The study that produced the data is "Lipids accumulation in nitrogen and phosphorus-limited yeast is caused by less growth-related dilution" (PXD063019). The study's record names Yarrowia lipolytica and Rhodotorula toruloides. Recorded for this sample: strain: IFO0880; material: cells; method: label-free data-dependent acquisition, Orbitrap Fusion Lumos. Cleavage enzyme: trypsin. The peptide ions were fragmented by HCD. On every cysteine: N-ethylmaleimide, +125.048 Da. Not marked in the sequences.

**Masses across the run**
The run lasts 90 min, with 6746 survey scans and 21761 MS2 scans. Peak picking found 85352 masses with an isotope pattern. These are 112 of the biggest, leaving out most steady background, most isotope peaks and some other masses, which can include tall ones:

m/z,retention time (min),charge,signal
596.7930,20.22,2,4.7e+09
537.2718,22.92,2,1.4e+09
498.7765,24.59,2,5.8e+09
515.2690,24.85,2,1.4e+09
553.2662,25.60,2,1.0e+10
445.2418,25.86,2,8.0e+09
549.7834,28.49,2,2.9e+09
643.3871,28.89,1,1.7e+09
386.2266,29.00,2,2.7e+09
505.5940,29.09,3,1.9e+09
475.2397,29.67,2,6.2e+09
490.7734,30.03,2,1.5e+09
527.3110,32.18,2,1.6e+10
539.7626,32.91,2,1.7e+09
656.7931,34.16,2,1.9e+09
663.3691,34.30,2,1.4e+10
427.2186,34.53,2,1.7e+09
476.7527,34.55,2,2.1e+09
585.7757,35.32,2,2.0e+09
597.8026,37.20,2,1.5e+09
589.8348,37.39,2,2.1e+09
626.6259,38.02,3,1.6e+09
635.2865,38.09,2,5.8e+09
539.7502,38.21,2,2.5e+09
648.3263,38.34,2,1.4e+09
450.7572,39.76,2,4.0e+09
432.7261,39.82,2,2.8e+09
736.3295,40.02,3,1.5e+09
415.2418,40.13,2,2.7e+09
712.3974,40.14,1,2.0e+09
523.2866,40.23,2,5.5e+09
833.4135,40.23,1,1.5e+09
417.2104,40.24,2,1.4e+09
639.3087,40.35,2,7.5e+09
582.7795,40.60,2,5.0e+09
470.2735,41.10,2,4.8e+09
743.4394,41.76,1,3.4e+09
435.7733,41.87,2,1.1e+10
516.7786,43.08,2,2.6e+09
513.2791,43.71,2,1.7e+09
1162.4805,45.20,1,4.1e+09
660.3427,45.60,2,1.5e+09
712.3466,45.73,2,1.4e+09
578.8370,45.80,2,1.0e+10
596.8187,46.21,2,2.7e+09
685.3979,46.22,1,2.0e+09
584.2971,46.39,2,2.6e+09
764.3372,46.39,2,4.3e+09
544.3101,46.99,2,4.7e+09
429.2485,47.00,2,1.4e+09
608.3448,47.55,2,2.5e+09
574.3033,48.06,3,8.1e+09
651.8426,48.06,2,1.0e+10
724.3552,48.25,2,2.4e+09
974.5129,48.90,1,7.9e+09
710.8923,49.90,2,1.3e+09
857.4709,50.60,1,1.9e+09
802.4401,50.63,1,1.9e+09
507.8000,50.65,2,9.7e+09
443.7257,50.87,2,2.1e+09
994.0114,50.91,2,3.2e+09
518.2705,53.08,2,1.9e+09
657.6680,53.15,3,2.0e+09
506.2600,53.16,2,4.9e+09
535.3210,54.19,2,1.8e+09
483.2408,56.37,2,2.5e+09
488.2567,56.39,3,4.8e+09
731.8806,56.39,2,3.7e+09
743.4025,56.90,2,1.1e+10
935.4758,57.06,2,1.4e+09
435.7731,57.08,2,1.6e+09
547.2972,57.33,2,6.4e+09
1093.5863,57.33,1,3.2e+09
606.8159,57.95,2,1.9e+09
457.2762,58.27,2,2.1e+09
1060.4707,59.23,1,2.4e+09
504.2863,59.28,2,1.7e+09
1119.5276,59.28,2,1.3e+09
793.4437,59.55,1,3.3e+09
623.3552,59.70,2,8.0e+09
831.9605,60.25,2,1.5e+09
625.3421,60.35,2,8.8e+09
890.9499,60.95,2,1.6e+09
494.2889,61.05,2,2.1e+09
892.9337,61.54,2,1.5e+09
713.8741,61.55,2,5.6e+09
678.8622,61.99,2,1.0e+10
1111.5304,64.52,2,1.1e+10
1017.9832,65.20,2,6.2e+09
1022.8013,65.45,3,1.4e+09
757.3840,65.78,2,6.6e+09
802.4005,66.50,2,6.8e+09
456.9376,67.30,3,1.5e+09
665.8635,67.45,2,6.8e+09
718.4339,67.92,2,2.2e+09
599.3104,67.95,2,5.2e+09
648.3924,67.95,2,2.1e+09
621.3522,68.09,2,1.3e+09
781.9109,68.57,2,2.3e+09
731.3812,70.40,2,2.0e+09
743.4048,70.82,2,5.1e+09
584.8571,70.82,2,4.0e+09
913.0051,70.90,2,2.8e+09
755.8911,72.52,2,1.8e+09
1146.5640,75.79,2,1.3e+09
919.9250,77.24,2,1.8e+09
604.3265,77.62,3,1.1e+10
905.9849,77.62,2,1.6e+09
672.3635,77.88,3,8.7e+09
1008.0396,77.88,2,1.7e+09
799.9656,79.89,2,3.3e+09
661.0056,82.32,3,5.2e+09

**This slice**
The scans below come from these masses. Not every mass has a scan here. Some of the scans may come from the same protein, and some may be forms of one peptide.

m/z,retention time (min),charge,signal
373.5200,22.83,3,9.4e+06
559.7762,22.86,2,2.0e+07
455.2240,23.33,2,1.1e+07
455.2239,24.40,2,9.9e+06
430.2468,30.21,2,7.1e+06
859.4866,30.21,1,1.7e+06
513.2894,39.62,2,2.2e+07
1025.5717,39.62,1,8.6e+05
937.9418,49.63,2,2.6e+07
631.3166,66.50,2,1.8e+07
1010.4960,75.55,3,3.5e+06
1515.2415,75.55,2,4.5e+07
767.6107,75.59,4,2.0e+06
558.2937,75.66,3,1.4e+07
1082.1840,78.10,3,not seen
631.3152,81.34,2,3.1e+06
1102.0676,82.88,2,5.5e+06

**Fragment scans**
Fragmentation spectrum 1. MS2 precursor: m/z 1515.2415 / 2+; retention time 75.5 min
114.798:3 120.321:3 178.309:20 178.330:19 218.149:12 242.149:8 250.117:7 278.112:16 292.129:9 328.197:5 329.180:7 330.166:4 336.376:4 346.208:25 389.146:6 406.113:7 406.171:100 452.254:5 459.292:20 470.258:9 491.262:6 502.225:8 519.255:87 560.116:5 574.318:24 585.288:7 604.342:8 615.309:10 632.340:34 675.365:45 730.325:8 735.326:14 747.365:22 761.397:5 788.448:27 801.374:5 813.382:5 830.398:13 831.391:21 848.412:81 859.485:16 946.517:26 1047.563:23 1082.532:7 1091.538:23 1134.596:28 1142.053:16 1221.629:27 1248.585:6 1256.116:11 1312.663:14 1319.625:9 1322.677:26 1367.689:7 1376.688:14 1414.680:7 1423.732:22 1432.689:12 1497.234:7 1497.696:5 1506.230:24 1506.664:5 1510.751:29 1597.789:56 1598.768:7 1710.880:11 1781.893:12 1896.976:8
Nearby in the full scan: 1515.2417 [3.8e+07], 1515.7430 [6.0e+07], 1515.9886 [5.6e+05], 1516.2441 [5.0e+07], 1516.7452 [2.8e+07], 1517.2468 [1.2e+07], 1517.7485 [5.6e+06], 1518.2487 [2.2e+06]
Putative peptide: NYQILDTPSTDALSSTTSSTSALTDIQAK [0.99]
Labelled peaks:
| m/z | ion |
|---|---|
| 406.171 | b3 |
| 519.255 | b4 |
| 848.412 | b7 |
| 1597.789 | y16 |
| 675.365 | y6 |
| 632.340 | b5 |
| 1510.751 | y15 |
| 1134.596 | y11 |
| 1221.629 | y12 |
| 788.448 | y7 |
| 1322.677 | y13 |
| 946.517 | y9 |
| 346.208 | y3 |
| 1506.230 | parent-H2O^2 |
| 574.318 | y5 |
| 1047.563 | y10 |
| 1091.538 | y22^2 |
| 747.365 | b6 |
| 1423.732 | y14 |
| 831.391 | b7-NH3 |
| 459.292 | y4 |
| 278.112 | b2 |
| 859.485 | y8 |
| 1142.053 | y23^2 |
| 1312.663 | y26^2 |
| 1376.688 | y27^2 |
| 830.398 | b7-H2O |
| 218.149 | y2 |
| 1781.893 | y18 |
| 1432.689 | b13 |
| 1256.116 | y25^2 |
| 1710.880 | y17 |
| 615.309 | b5-NH3 |
| 470.258 | internal-QILD |
| 292.129 | internal-YQ |
| 604.342 | a5 |
| 242.149 | internal-QI |
| 502.225 | b4-NH3 |
| 329.180 | y3-NH3 |
| 585.288 | internal-PSTDAL |
| 1414.680 | b13-H2O |
| 1082.532 | y22-H2O^2 |
| 1367.689 | y27-H2O^2 |
| 250.117 | a2 |
| 491.262 | a4 |
| 389.146 | b3-NH3 |
| 328.197 | y3-H2O |
| 330.166 | internal-LDT |

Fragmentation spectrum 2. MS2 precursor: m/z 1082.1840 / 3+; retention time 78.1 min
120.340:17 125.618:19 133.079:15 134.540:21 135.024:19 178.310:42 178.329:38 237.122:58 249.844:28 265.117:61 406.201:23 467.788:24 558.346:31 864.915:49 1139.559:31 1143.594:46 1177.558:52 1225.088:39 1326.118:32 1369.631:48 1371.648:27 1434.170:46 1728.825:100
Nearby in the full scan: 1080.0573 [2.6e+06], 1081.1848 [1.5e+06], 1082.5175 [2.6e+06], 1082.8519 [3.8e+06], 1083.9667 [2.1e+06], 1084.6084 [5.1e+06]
Putative peptide: TYIESSDYPLPHIPPEIDPTNAESFQQR [0.90]
Labelled peaks:
| m/z | ion |
|---|---|
| 1728.825 | y15 |
| 265.117 | b2 |
| 237.122 | a2 |
| 1177.558 | y10 |
| 864.915 | y15^2 |
| 1369.631 | y24^2 |
| 1143.594 | y20^2 |
| 1434.170 | y25^2 |
| 1225.088 | y21^2 |
| 1326.118 | y23^2 |

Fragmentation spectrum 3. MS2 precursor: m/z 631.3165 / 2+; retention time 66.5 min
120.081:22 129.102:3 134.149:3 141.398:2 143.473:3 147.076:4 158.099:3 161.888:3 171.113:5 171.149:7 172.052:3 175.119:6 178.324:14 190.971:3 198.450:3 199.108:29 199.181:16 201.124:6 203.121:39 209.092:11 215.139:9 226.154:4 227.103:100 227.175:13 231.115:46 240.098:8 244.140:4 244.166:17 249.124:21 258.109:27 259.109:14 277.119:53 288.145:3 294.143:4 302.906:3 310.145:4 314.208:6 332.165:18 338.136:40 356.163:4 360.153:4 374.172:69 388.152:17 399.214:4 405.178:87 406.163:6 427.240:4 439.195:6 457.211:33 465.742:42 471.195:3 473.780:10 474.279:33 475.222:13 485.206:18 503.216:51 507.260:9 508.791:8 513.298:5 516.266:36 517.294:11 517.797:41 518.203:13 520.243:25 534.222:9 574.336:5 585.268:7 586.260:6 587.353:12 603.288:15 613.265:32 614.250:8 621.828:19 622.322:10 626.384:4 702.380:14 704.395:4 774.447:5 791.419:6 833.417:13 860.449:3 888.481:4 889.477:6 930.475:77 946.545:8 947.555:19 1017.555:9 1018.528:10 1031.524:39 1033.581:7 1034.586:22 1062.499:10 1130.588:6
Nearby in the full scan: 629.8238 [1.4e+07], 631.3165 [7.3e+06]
Putative peptide: MVTPMDIGLER [0.99]
Labelled peaks:
| m/z | ion |
|---|---|
| 930.475 | y8 |
| 231.115 | b2 |
| 465.742 | y8^2 |
| 203.121 | a2 |
| 1031.524 | y9 |
| 516.266 | y9^2 |
| 457.211 | internal-PMDI |
| 332.165 | b3 |
| 702.380 | y6 |
| 833.417 | y7 |
| 587.353 | y5 |
| 622.322 | parent-H2O^2 |
| 507.260 | y9-H2O^2 |
| 175.119 | y1 |
| 1130.588 | y10 |

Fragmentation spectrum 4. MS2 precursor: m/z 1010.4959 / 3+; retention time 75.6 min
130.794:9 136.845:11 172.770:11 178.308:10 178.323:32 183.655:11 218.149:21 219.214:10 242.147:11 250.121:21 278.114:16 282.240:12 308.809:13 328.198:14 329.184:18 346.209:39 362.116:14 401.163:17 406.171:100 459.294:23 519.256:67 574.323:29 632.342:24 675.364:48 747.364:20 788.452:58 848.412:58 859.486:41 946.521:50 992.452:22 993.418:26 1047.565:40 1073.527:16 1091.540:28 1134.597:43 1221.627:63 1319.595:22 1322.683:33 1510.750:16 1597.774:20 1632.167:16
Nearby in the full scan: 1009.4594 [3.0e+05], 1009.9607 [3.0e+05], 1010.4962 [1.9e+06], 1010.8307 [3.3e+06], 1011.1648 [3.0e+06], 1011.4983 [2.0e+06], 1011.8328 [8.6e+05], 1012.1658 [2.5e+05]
The same neutral mass as scan 1, in a different charge state and at about the same time. The peaks in common include that scan's y9, y10, y11, y12, y13, y15, y16 and y22^2.
Putative peptide: NYQILDTPSTDALSSTTSSTSALTDIQAK [0.99]
Labelled peaks:
| m/z | ion |
|---|---|
| 406.171 | b3 |
| 519.256 | b4 |
| 1221.627 | y12 |
| 788.452 | y7 |
| 848.412 | b7 |
| 946.521 | y9 |
| 675.364 | y6 |
| 1134.597 | y11 |
| 859.486 | y8 |
| 1047.565 | y10 |
| 346.209 | y3 |
| 1322.683 | y13 |
| 574.323 | y5 |
| 1091.540 | y22^2 |
| 632.342 | b5 |
| 459.294 | y4 |
| 1319.595 | b12 |
| 218.149 | y2 |
| 250.121 | a2 |
| 1597.774 | y16 |
| 747.364 | b6 |
| 329.184 | y3-NH3 |
| 401.163 | internal-DTPS |
| 1510.750 | y15 |
| 278.114 | b2 |
| 328.198 | y3-H2O |
| 242.147 | internal-QI |

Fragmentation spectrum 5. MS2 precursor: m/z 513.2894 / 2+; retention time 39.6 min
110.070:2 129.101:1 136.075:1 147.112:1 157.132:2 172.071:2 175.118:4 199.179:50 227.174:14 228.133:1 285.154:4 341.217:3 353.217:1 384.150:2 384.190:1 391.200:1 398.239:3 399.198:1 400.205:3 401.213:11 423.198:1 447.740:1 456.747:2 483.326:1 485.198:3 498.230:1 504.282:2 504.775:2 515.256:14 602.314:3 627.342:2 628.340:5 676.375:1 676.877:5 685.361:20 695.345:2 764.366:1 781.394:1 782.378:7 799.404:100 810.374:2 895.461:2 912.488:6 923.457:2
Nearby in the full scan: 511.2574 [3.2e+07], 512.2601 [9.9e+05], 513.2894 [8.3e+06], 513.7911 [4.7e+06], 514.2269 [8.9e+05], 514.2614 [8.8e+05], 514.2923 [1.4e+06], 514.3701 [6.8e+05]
Putative peptide: LINGLNPER [0.99]
Labelled peaks:
| m/z | ion |
|---|---|
| 799.404 | y7 |
| 199.179 | a2 |
| 685.361 | y6 |
| 227.174 | b2 |
| 515.256 | y4 |
| 401.213 | y3 |
| 782.378 | y7-NH3 |
| 912.488 | y8 |
| 628.340 | y5 |
| 285.154 | internal-ING |
| 175.118 | y1 |
| 398.239 | b4 |
| 341.217 | b3 |
| 400.205 | y7^2 |
| 895.461 | y8-NH3 |
| 456.747 | y8^2 |
| 504.775 | parent-NH3^2 |
| 504.282 | parent-H2O^2 |
| 172.071 | internal-NG |
| 498.230 | y4-NH3 |
| 391.200 | y7-H2O^2 |
| 228.133 | internal-IN |
| 399.198 | internal-NGLN |
| 447.740 | y8-H2O^2 |
| 781.394 | y7-H2O |
| 384.190 | y3-NH3 |

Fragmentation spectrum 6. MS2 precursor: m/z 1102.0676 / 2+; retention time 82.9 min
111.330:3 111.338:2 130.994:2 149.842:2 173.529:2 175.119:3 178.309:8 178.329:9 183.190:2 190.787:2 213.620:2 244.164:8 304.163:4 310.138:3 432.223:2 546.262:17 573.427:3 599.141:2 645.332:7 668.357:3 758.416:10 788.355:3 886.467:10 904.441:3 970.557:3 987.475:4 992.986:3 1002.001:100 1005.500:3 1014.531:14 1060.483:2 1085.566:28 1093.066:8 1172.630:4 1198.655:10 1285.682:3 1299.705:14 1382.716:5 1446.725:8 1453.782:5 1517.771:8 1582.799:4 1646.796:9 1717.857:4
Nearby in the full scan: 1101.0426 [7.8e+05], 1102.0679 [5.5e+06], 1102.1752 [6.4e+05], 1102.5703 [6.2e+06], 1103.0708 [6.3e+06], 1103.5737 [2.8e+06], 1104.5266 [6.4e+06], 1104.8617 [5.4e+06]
Putative peptide: LGLTTAEAM[Oxidation]TLAQQLVNQER [0.99]
Labelled peaks:
| m/z | ion |
|---|---|
| 1085.566 | y9 |
| 546.262 | y4 |
| 1014.531 | y8 |
| 1299.705 | y11 |
| 758.416 | y6 |
| 1198.655 | y10 |
| 886.467 | y7 |
| 1646.796 | y14 |
| 1517.771 | y13 |
| 1446.725 | y12 |
| 1093.066 | parent-H2O^2 |
| 645.332 | y5 |
| 1453.782 | y13-CH4SO |
| 987.475 | b10-H2O |
| 304.163 | y2 |
| 1717.857 | y15 |
| 904.441 | b9 |
| 175.119 | y1 |
| 1005.500 | b10 |
| 668.357 | b7-H2O |
| 432.223 | y3 |

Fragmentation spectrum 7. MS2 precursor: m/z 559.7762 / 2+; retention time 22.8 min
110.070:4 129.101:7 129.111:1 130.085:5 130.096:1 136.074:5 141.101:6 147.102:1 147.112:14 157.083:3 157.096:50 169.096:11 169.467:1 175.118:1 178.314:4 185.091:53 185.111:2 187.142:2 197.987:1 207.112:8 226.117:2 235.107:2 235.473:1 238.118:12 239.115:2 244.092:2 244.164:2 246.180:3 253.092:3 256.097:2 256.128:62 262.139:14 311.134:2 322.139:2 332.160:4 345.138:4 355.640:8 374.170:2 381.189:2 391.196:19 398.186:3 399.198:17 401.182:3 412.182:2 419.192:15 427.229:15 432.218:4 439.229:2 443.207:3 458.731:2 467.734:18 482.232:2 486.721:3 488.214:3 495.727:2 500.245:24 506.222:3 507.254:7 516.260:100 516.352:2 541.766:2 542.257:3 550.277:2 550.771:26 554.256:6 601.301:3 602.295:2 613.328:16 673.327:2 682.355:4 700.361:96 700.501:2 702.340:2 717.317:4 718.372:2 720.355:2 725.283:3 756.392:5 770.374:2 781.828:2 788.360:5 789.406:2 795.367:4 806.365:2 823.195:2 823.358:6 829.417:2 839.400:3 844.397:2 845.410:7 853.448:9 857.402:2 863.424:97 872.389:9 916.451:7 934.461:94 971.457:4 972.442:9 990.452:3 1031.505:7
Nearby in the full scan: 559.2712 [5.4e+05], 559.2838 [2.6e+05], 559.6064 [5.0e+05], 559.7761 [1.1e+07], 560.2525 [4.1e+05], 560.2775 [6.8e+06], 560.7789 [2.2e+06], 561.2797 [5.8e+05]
Putative peptide: SPAYSLTHDK [0.99]
Labelled peaks:
| m/z | ion |
|---|---|
| 516.260 | y9^2 |
| 863.424 | y7 |
| 700.361 | y6 |
| 934.461 | y8 |
| 256.128 | b3 |
| 185.091 | b2 |
| 157.096 | a2 |
| 550.771 | parent-H2O^2 |
| 500.245 | y4 |
| 391.196 | a4 |
| 467.734 | y8^2 |
| 399.198 | y3 |
| 613.328 | y5 |
| 419.192 | b4 |
| 147.112 | y1 |
| 262.139 | y2 |
| 238.118 | b3-H2O |
| 169.096 | internal-PA |
| 972.442 | b9 |
| 207.112 | internal-AY-CO |
| 845.410 | y7-H2O |
| 1031.505 | y9 |
| 129.101 | y1-H2O |
| 916.451 | y8-H2O |
| 507.254 | y9-H2O^2 |
| 141.101 | internal-PA-CO |
| 136.074 | imm. Y |
| 130.085 | y1-NH3 |
| 110.070 | imm. H |
| 332.160 | internal-PAY |
| 432.218 | y7^2 |
| 682.355 | y6-H2O |
| 506.222 | b5 |
| 839.400 | b8-H2O |
| 401.182 | b4-H2O |
| 488.214 | b5-H2O |
| 253.092 | internal-HD |
| 486.721 | b9^2 |
| 601.301 | b6-H2O |
| 857.402 | b8 |
| 322.139 | internal-AYS |
| 458.731 | y8-H2O^2 |
| 829.417 | a8 |
| 239.115 | internal-TH |
| 702.340 | b7-H2O |
| 235.107 | internal-AY |
| 720.355 | b7 |
| 381.189 | y3-H2O |
| 439.229 | internal-SLTH |
| 482.232 | y4-H2O |

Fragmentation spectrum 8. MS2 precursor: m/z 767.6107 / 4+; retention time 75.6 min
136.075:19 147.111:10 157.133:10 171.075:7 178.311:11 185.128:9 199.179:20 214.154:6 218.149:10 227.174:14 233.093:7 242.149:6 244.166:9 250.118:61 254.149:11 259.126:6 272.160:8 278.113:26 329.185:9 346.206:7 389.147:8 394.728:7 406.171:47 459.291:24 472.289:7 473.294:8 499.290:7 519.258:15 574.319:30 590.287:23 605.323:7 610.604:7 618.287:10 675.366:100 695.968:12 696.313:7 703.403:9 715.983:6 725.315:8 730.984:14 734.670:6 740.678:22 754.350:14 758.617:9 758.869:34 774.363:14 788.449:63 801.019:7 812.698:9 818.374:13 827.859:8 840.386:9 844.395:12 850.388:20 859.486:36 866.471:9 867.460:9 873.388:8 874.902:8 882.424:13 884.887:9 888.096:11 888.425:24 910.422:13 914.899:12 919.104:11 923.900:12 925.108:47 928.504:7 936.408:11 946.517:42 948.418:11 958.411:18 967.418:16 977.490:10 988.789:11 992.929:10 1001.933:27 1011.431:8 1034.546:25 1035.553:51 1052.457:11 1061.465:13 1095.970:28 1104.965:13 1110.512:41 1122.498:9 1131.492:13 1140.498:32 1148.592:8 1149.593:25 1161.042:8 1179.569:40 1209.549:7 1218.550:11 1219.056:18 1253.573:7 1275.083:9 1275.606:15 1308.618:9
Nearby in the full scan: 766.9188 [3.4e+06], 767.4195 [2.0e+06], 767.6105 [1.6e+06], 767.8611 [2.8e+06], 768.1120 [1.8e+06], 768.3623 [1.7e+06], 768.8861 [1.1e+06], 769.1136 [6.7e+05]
Putative peptide: no reliable match

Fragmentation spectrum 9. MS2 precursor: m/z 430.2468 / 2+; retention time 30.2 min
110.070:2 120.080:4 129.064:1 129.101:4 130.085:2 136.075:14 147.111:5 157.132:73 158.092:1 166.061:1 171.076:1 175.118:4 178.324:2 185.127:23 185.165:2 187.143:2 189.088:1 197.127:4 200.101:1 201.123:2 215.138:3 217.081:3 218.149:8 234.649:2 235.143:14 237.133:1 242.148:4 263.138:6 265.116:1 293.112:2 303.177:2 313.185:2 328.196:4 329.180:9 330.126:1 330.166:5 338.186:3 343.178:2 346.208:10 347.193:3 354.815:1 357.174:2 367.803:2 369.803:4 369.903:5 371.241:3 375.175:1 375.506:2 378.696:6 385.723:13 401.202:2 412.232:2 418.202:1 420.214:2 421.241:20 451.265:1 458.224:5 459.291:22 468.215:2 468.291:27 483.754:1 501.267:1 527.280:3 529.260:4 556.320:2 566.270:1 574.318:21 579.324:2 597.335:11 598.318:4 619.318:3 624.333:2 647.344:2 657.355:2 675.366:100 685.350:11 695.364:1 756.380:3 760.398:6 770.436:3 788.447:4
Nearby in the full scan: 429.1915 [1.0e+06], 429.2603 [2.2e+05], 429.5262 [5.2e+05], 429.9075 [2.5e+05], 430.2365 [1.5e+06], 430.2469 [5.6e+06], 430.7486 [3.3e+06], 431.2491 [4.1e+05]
Compared with scan 4, this peptide measures about 2169.99 Da lighter. The peaks in common include scan 4's y2, y3, y4, y5, y6 and y7.
Putative peptide: ALTDIQAK [0.99]
Labelled peaks:
| m/z | ion |
|---|---|
| 675.366 | y6 |
| 157.132 | a2 |
| 185.127 | b2 |
| 459.291 | y4 |
| 574.318 | y5 |
| 421.241 | parent-H2O^2 |
| 385.723 | y7-H2O^2 |
| 346.208 | y3 |
| 329.180 | y3-NH3 |
| 218.149 | y2 |
| 330.166 | internal-LTD |
| 458.224 | internal-TDIQ |
| 147.111 | y1 |
| 788.447 | y7 |
| 129.101 | y1-H2O |
| 197.127 | internal-LT-H2O |
| 242.148 | internal-IQ |
| 328.196 | y3-H2O |
| 215.138 | internal-LT |
| 217.081 | internal-TD |
| 338.186 | y6^2 |
| 770.436 | y7-H2O |
| 357.174 | internal-DIQ |
| 130.085 | y1-NH3 |
| 657.355 | y6-H2O |
| 187.143 | internal-LT-CO |
| 624.333 | b6-H2O |
| 201.123 | y2-NH3 |
| 313.185 | internal-IQA |
| 401.202 | b4 |
| 695.364 | b7-H2O |
| 189.088 | internal-TD-CO |
| 200.101 | internal-QA |

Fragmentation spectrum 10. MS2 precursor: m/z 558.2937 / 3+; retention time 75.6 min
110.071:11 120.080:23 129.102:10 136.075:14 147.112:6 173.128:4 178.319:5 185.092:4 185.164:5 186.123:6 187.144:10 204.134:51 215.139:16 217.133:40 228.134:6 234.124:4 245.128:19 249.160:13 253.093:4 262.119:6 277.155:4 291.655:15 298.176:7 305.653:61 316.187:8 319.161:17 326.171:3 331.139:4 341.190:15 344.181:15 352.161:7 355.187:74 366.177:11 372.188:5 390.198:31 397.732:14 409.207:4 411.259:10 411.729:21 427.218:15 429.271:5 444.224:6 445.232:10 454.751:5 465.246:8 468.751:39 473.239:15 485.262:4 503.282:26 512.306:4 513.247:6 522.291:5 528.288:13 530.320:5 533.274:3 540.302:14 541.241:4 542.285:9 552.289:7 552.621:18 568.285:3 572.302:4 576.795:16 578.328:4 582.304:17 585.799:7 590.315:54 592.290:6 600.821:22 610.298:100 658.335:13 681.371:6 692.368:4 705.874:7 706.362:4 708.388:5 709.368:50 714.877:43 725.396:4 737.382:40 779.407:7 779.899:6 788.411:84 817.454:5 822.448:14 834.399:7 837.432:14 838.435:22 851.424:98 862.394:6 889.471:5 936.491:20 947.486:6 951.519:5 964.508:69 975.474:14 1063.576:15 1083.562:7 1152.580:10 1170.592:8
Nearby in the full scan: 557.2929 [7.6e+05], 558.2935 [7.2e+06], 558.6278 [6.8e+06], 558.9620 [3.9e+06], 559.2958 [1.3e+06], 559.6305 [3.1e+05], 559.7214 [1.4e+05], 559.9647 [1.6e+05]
Putative peptide: PFIDHVINFSIADGK [0.99]
Labelled peaks:
| m/z | ion |
|---|---|
| 610.298 | b5 |
| 851.424 | y8 |
| 788.411 | y14^2 |
| 355.187 | b6^2 |
| 964.508 | y9 |
| 305.653 | b5^2 |
| 590.315 | y6 |
| 204.134 | y2 |
| 709.368 | b6 |
| 714.877 | y13^2 |
| 217.133 | a2 |
| 737.382 | y7 |
| 468.751 | b8^2 |
| 390.198 | y4 |
| 503.282 | y5 |
| 120.080 | imm. F |
| 600.821 | y11^2 |
| 411.729 | b7^2 |
| 936.491 | b8 |
| 245.128 | b2 |
| 552.621 | parent-NH3^3 |
| 319.161 | y3 |
| 582.304 | a5 |
| 576.795 | b10-H2O^2 |
| 1063.576 | y10 |
| 473.239 | b4 |
| 822.448 | b7 |
| 658.335 | y12^2 |
| 110.071 | imm. H |
| 366.177 | internal-IDH |
| 129.102 | y1-H2O |
| 1152.580 | b10-H2O |
| 542.285 | b9^2 |
| 465.246 | internal-IDHV |
| 1170.592 | b10 |
| 552.289 | parent-H2O^3 |
| 834.399 | y8-NH3 |
| 705.874 | y13-H2O^2 |
| 779.407 | y14-H2O^2 |
| 352.161 | internal-DHV |
| 1083.562 | b9 |
| 585.799 | b10^2 |
| 513.247 | internal-FIDH |
| 681.371 | a6 |
| 147.112 | y1 |
| 186.123 | y2-H2O |
| 779.899 | y14-NH3^2 |
| 262.119 | internal-NF |
| 947.486 | y9-NH3 |
| 228.134 | internal-IN |
| 592.290 | b5-H2O |
| 372.188 | y4-H2O |
| 234.124 | internal-NF-CO |
| 253.093 | internal-DH |
| 572.302 | y6-H2O |
| 706.362 | y13-NH3^2 |
| 533.274 | b9-H2O^2 |

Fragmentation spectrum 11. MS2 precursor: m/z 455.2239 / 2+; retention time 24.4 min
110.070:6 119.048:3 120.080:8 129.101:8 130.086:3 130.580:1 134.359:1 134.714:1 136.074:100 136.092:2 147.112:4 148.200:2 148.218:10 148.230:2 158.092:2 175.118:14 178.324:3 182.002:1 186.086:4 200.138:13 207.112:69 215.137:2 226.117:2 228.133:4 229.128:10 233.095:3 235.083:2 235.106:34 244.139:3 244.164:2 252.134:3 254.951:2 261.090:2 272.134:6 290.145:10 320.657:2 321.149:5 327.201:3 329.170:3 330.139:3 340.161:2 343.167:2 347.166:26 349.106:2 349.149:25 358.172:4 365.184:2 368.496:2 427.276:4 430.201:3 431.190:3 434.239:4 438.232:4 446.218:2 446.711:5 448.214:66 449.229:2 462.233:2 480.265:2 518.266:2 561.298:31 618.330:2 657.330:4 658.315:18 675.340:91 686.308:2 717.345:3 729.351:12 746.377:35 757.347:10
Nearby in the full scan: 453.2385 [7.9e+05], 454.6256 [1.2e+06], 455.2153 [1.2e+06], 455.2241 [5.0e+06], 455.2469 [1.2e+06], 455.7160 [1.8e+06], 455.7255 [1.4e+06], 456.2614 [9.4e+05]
Putative peptide: YANLGSER [0.99]
Labelled peaks:
| m/z | ion |
|---|---|
| 136.074 | imm. Y |
| 675.340 | y6 |
| 207.112 | a2 |
| 448.214 | y4 |
| 746.377 | y7 |
| 235.106 | b2 |
| 561.298 | y5 |
| 349.149 | b3 |
| 658.315 | y6-NH3 |
| 175.118 | y1 |
| 200.138 | internal-NL-CO |
| 729.351 | y7-NH3 |
| 446.711 | parent-NH3^2 |
| 657.330 | y6-H2O |
| 434.239 | a4 |
| 228.133 | internal-NL |
| 186.086 | internal-AN |
| 431.190 | y4-NH3 |
| 329.170 | y6-H2O^2 |
| 430.201 | y4-H2O |
| 446.218 | parent-H2O^2 |
| 462.233 | b4 |
| 158.092 | y1-NH3 |

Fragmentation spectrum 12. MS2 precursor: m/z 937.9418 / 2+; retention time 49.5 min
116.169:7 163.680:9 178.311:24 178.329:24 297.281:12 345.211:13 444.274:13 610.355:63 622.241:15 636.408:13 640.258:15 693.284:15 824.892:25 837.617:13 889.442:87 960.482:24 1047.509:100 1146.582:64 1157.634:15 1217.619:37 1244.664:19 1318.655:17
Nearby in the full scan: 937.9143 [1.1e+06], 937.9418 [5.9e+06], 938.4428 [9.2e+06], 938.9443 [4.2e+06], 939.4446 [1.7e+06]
Putative peptide: ETGGPDTAVSAPQLESGMK [0.90]
Labelled peaks:
| m/z | ion |
|---|---|
| 1047.509 | y10 |
| 889.442 | y8 |
| 1146.582 | y11 |
| 1217.619 | y12 |
| 960.482 | y9 |
| 1318.655 | y13 |
| 640.258 | b7-H2O |

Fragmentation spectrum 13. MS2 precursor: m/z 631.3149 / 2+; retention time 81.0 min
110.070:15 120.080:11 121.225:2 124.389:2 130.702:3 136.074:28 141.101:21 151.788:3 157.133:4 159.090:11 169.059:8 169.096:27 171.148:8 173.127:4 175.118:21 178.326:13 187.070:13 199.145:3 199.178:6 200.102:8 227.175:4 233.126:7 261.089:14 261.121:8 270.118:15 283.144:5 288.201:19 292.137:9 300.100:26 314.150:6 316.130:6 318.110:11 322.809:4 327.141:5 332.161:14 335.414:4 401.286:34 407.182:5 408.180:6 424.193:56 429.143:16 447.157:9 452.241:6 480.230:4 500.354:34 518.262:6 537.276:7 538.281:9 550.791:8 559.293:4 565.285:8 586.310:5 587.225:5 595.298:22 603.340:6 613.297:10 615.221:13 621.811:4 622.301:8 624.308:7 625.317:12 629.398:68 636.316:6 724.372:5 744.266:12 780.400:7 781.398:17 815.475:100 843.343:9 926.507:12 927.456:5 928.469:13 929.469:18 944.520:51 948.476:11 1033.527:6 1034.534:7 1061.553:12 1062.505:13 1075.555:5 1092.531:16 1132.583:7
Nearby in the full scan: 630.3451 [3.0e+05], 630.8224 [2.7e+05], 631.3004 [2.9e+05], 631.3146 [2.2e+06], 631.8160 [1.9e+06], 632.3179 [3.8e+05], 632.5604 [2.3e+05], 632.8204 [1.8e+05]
Putative peptide: EGMEWEVLLR [0.99]
Labelled peaks:
| m/z | ion |
|---|---|
| 815.475 | y6 |
| 629.398 | y5 |
| 944.520 | y7 |
| 401.286 | y3 |
| 500.354 | y4 |
| 300.100 | b3-H2O |
| 175.118 | y1 |
| 288.201 | y2 |
| 429.143 | b4-H2O |
| 261.089 | internal-ME |
| 615.221 | b5-H2O |
| 187.070 | b2 |
| 926.507 | y7-H2O |
| 744.266 | b6-H2O |
| 159.090 | imm. W |
| 318.110 | b3 |
| 447.157 | b4 |
| 538.281 | y8^2 |
| 843.343 | b7-H2O |
| 169.059 | b2-H2O |
| 622.301 | parent-H2O^2 |
| 1132.583 | y9 |
| 199.178 | internal-LL-CO |
| 316.130 | internal-EW |
| 1075.555 | y8 |
| 227.175 | internal-LL |

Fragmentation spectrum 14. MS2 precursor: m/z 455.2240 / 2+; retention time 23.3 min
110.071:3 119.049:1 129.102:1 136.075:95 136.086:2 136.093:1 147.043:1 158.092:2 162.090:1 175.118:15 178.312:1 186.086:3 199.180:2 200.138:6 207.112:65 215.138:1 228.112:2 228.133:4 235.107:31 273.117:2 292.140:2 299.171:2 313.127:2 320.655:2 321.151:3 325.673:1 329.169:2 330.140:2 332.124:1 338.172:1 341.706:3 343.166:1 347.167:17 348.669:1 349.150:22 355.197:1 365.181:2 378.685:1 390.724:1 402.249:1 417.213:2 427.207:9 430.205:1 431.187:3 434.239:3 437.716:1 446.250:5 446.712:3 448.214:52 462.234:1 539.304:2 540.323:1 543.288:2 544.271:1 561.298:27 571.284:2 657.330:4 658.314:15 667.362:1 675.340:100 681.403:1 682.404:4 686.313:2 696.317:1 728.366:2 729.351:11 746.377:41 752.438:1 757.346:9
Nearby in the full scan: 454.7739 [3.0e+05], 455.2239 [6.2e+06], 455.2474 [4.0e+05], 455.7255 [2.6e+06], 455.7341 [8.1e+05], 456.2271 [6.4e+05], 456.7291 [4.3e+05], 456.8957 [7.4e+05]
Same precursor as scan 11. Recurring here: scan 11's b2, b3, b4, y1, y4, y5, y6 and y7.
Putative peptide: YANLGSER [0.99]
Labelled peaks:
| m/z | ion |
|---|---|
| 675.340 | y6 |
| 136.075 | imm. Y |
| 207.112 | a2 |
| 448.214 | y4 |
| 746.377 | y7 |
| 235.107 | b2 |
| 561.298 | y5 |
| 349.150 | b3 |
| 175.118 | y1 |
| 658.314 | y6-NH3 |
| 729.351 | y7-NH3 |
| 200.138 | internal-NL-CO |
| 657.330 | y6-H2O |
| 228.133 | internal-NL |
| 446.712 | parent-NH3^2 |
| 434.239 | a4 |
| 186.086 | internal-AN |
| 431.187 | y4-NH3 |
| 543.288 | y5-H2O |
| 299.171 | internal-ANL |
| 365.181 | y7-NH3^2 |
| 329.169 | y6-H2O^2 |
| 728.366 | y7-H2O |
| 158.092 | y1-NH3 |
| 462.234 | b4 |
| 430.205 | y4-H2O |
| 544.271 | y5-NH3 |
| 332.124 | b3-NH3 |
| 338.172 | y6^2 |

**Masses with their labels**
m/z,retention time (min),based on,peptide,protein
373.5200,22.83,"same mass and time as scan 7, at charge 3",SPAYSLTHDK,Ribokinase (A0A0K3CPR9)
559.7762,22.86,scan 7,SPAYSLTHDK,Ribokinase (A0A0K3CPR9)
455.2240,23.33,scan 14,YANLGSER,U1 small nuclear ribonucleoprotein C (A0A511KIF5)
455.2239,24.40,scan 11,YANLGSER,U1 small nuclear ribonucleoprotein C (A0A511KIF5)
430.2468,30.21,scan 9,ALTDIQAK,BY PROTMAP: gi|342321662|gb|EGU13594.1| putative Ribosomal large subunit assembly and maintenance-related protein [Rhodotorula glutinis ATCC 204091] (A0A0K3CGQ4)
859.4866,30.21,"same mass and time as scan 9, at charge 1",ALTDIQAK,BY PROTMAP: gi|342321662|gb|EGU13594.1| putative Ribosomal large subunit assembly and maintenance-related protein [Rhodotorula glutinis ATCC 204091] (A0A0K3CGQ4)
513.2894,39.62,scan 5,LINGLNPER,U1 small nuclear ribonucleoprotein C (A0A511KIF5)
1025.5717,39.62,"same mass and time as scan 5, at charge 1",LINGLNPER,U1 small nuclear ribonucleoprotein C (A0A511KIF5)
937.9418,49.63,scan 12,ETGGPDTAVSAPQLESGMK,Transcriptional adapter 2 (A0A0K3CCV7)
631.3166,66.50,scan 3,MVTPMDIGLER,Spb1 C-terminal domain-domain containing protein (A0A2T0AAY0)
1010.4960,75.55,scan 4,NYQILDTPSTDALSSTTSSTSALTDIQAK,BY PROTMAP: gi|342321662|gb|EGU13594.1| putative Ribosomal large subunit assembly and maintenance-related protein [Rhodotorula glutinis ATCC 204091] (A0A0K3CGQ4)
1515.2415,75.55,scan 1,NYQILDTPSTDALSSTTSSTSALTDIQAK,BY PROTMAP: gi|342321662|gb|EGU13594.1| putative Ribosomal large subunit assembly and maintenance-related protein [Rhodotorula glutinis ATCC 204091] (A0A0K3CGQ4)
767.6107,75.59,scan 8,unknown,-
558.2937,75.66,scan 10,PFIDHVINFSIADGK,BY PROTMAP: gi|342321662|gb|EGU13594.1| putative Ribosomal large subunit assembly and maintenance-related protein [Rhodotorula glutinis ATCC 204091] (A0A0K3CGQ4)
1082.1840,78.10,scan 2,TYIESSDYPLPHIPPEIDPTNAESFQQR,Transcriptional adapter 2 (A0A0K3CCV7)
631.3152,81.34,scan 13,EGMEWEVLLR,Ribokinase (A0A0K3CPR9)
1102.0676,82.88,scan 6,LGLTTAEAM[Oxidation]TLAQQLVNQER,Spb1 C-terminal domain-domain containing protein (A0A2T0AAY0)

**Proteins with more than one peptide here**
- Scans 1, 4, 9 and 10: 3 peptides of BY PROTMAP: gi|342321662|gb|EGU13594.1| putative Ribosomal large subunit assembly and maintenance-related protein [Rhodotorula glutinis ATCC 204091] (FGENESH: predicted gene_3.648, A0A0K3CGQ4). These scans cover residues 178-192 and 197-225 of its 319 residues.
- Scans 2 and 12: 2 peptides of Transcriptional adapter 2 (FGENESH: predicted gene_2.31, A0A0K3CCV7). These scans cover residues 12-30 and 140-167 of its 570 residues.
- Scans 3 and 6: 2 peptides of Spb1 C-terminal domain-domain containing protein (AAT19DRAFT_14186, A0A2T0AAY0). These scans cover residues 441-451 and 758-777 of its 955 residues.
- Scans 5, 11 and 14: 2 peptides of U1 small nuclear ribonucleoprotein C (Rt10032_c07g3231, A0A511KIF5). These scans cover residues 38-45 and 226-234 of its 241 residues.
- Scans 7 and 13: 2 peptides of Ribokinase (FGENESH: predicted gene_14.103, A0A0K3CPR9). These scans cover residues 286-295 and 336-345 of its 345 residues.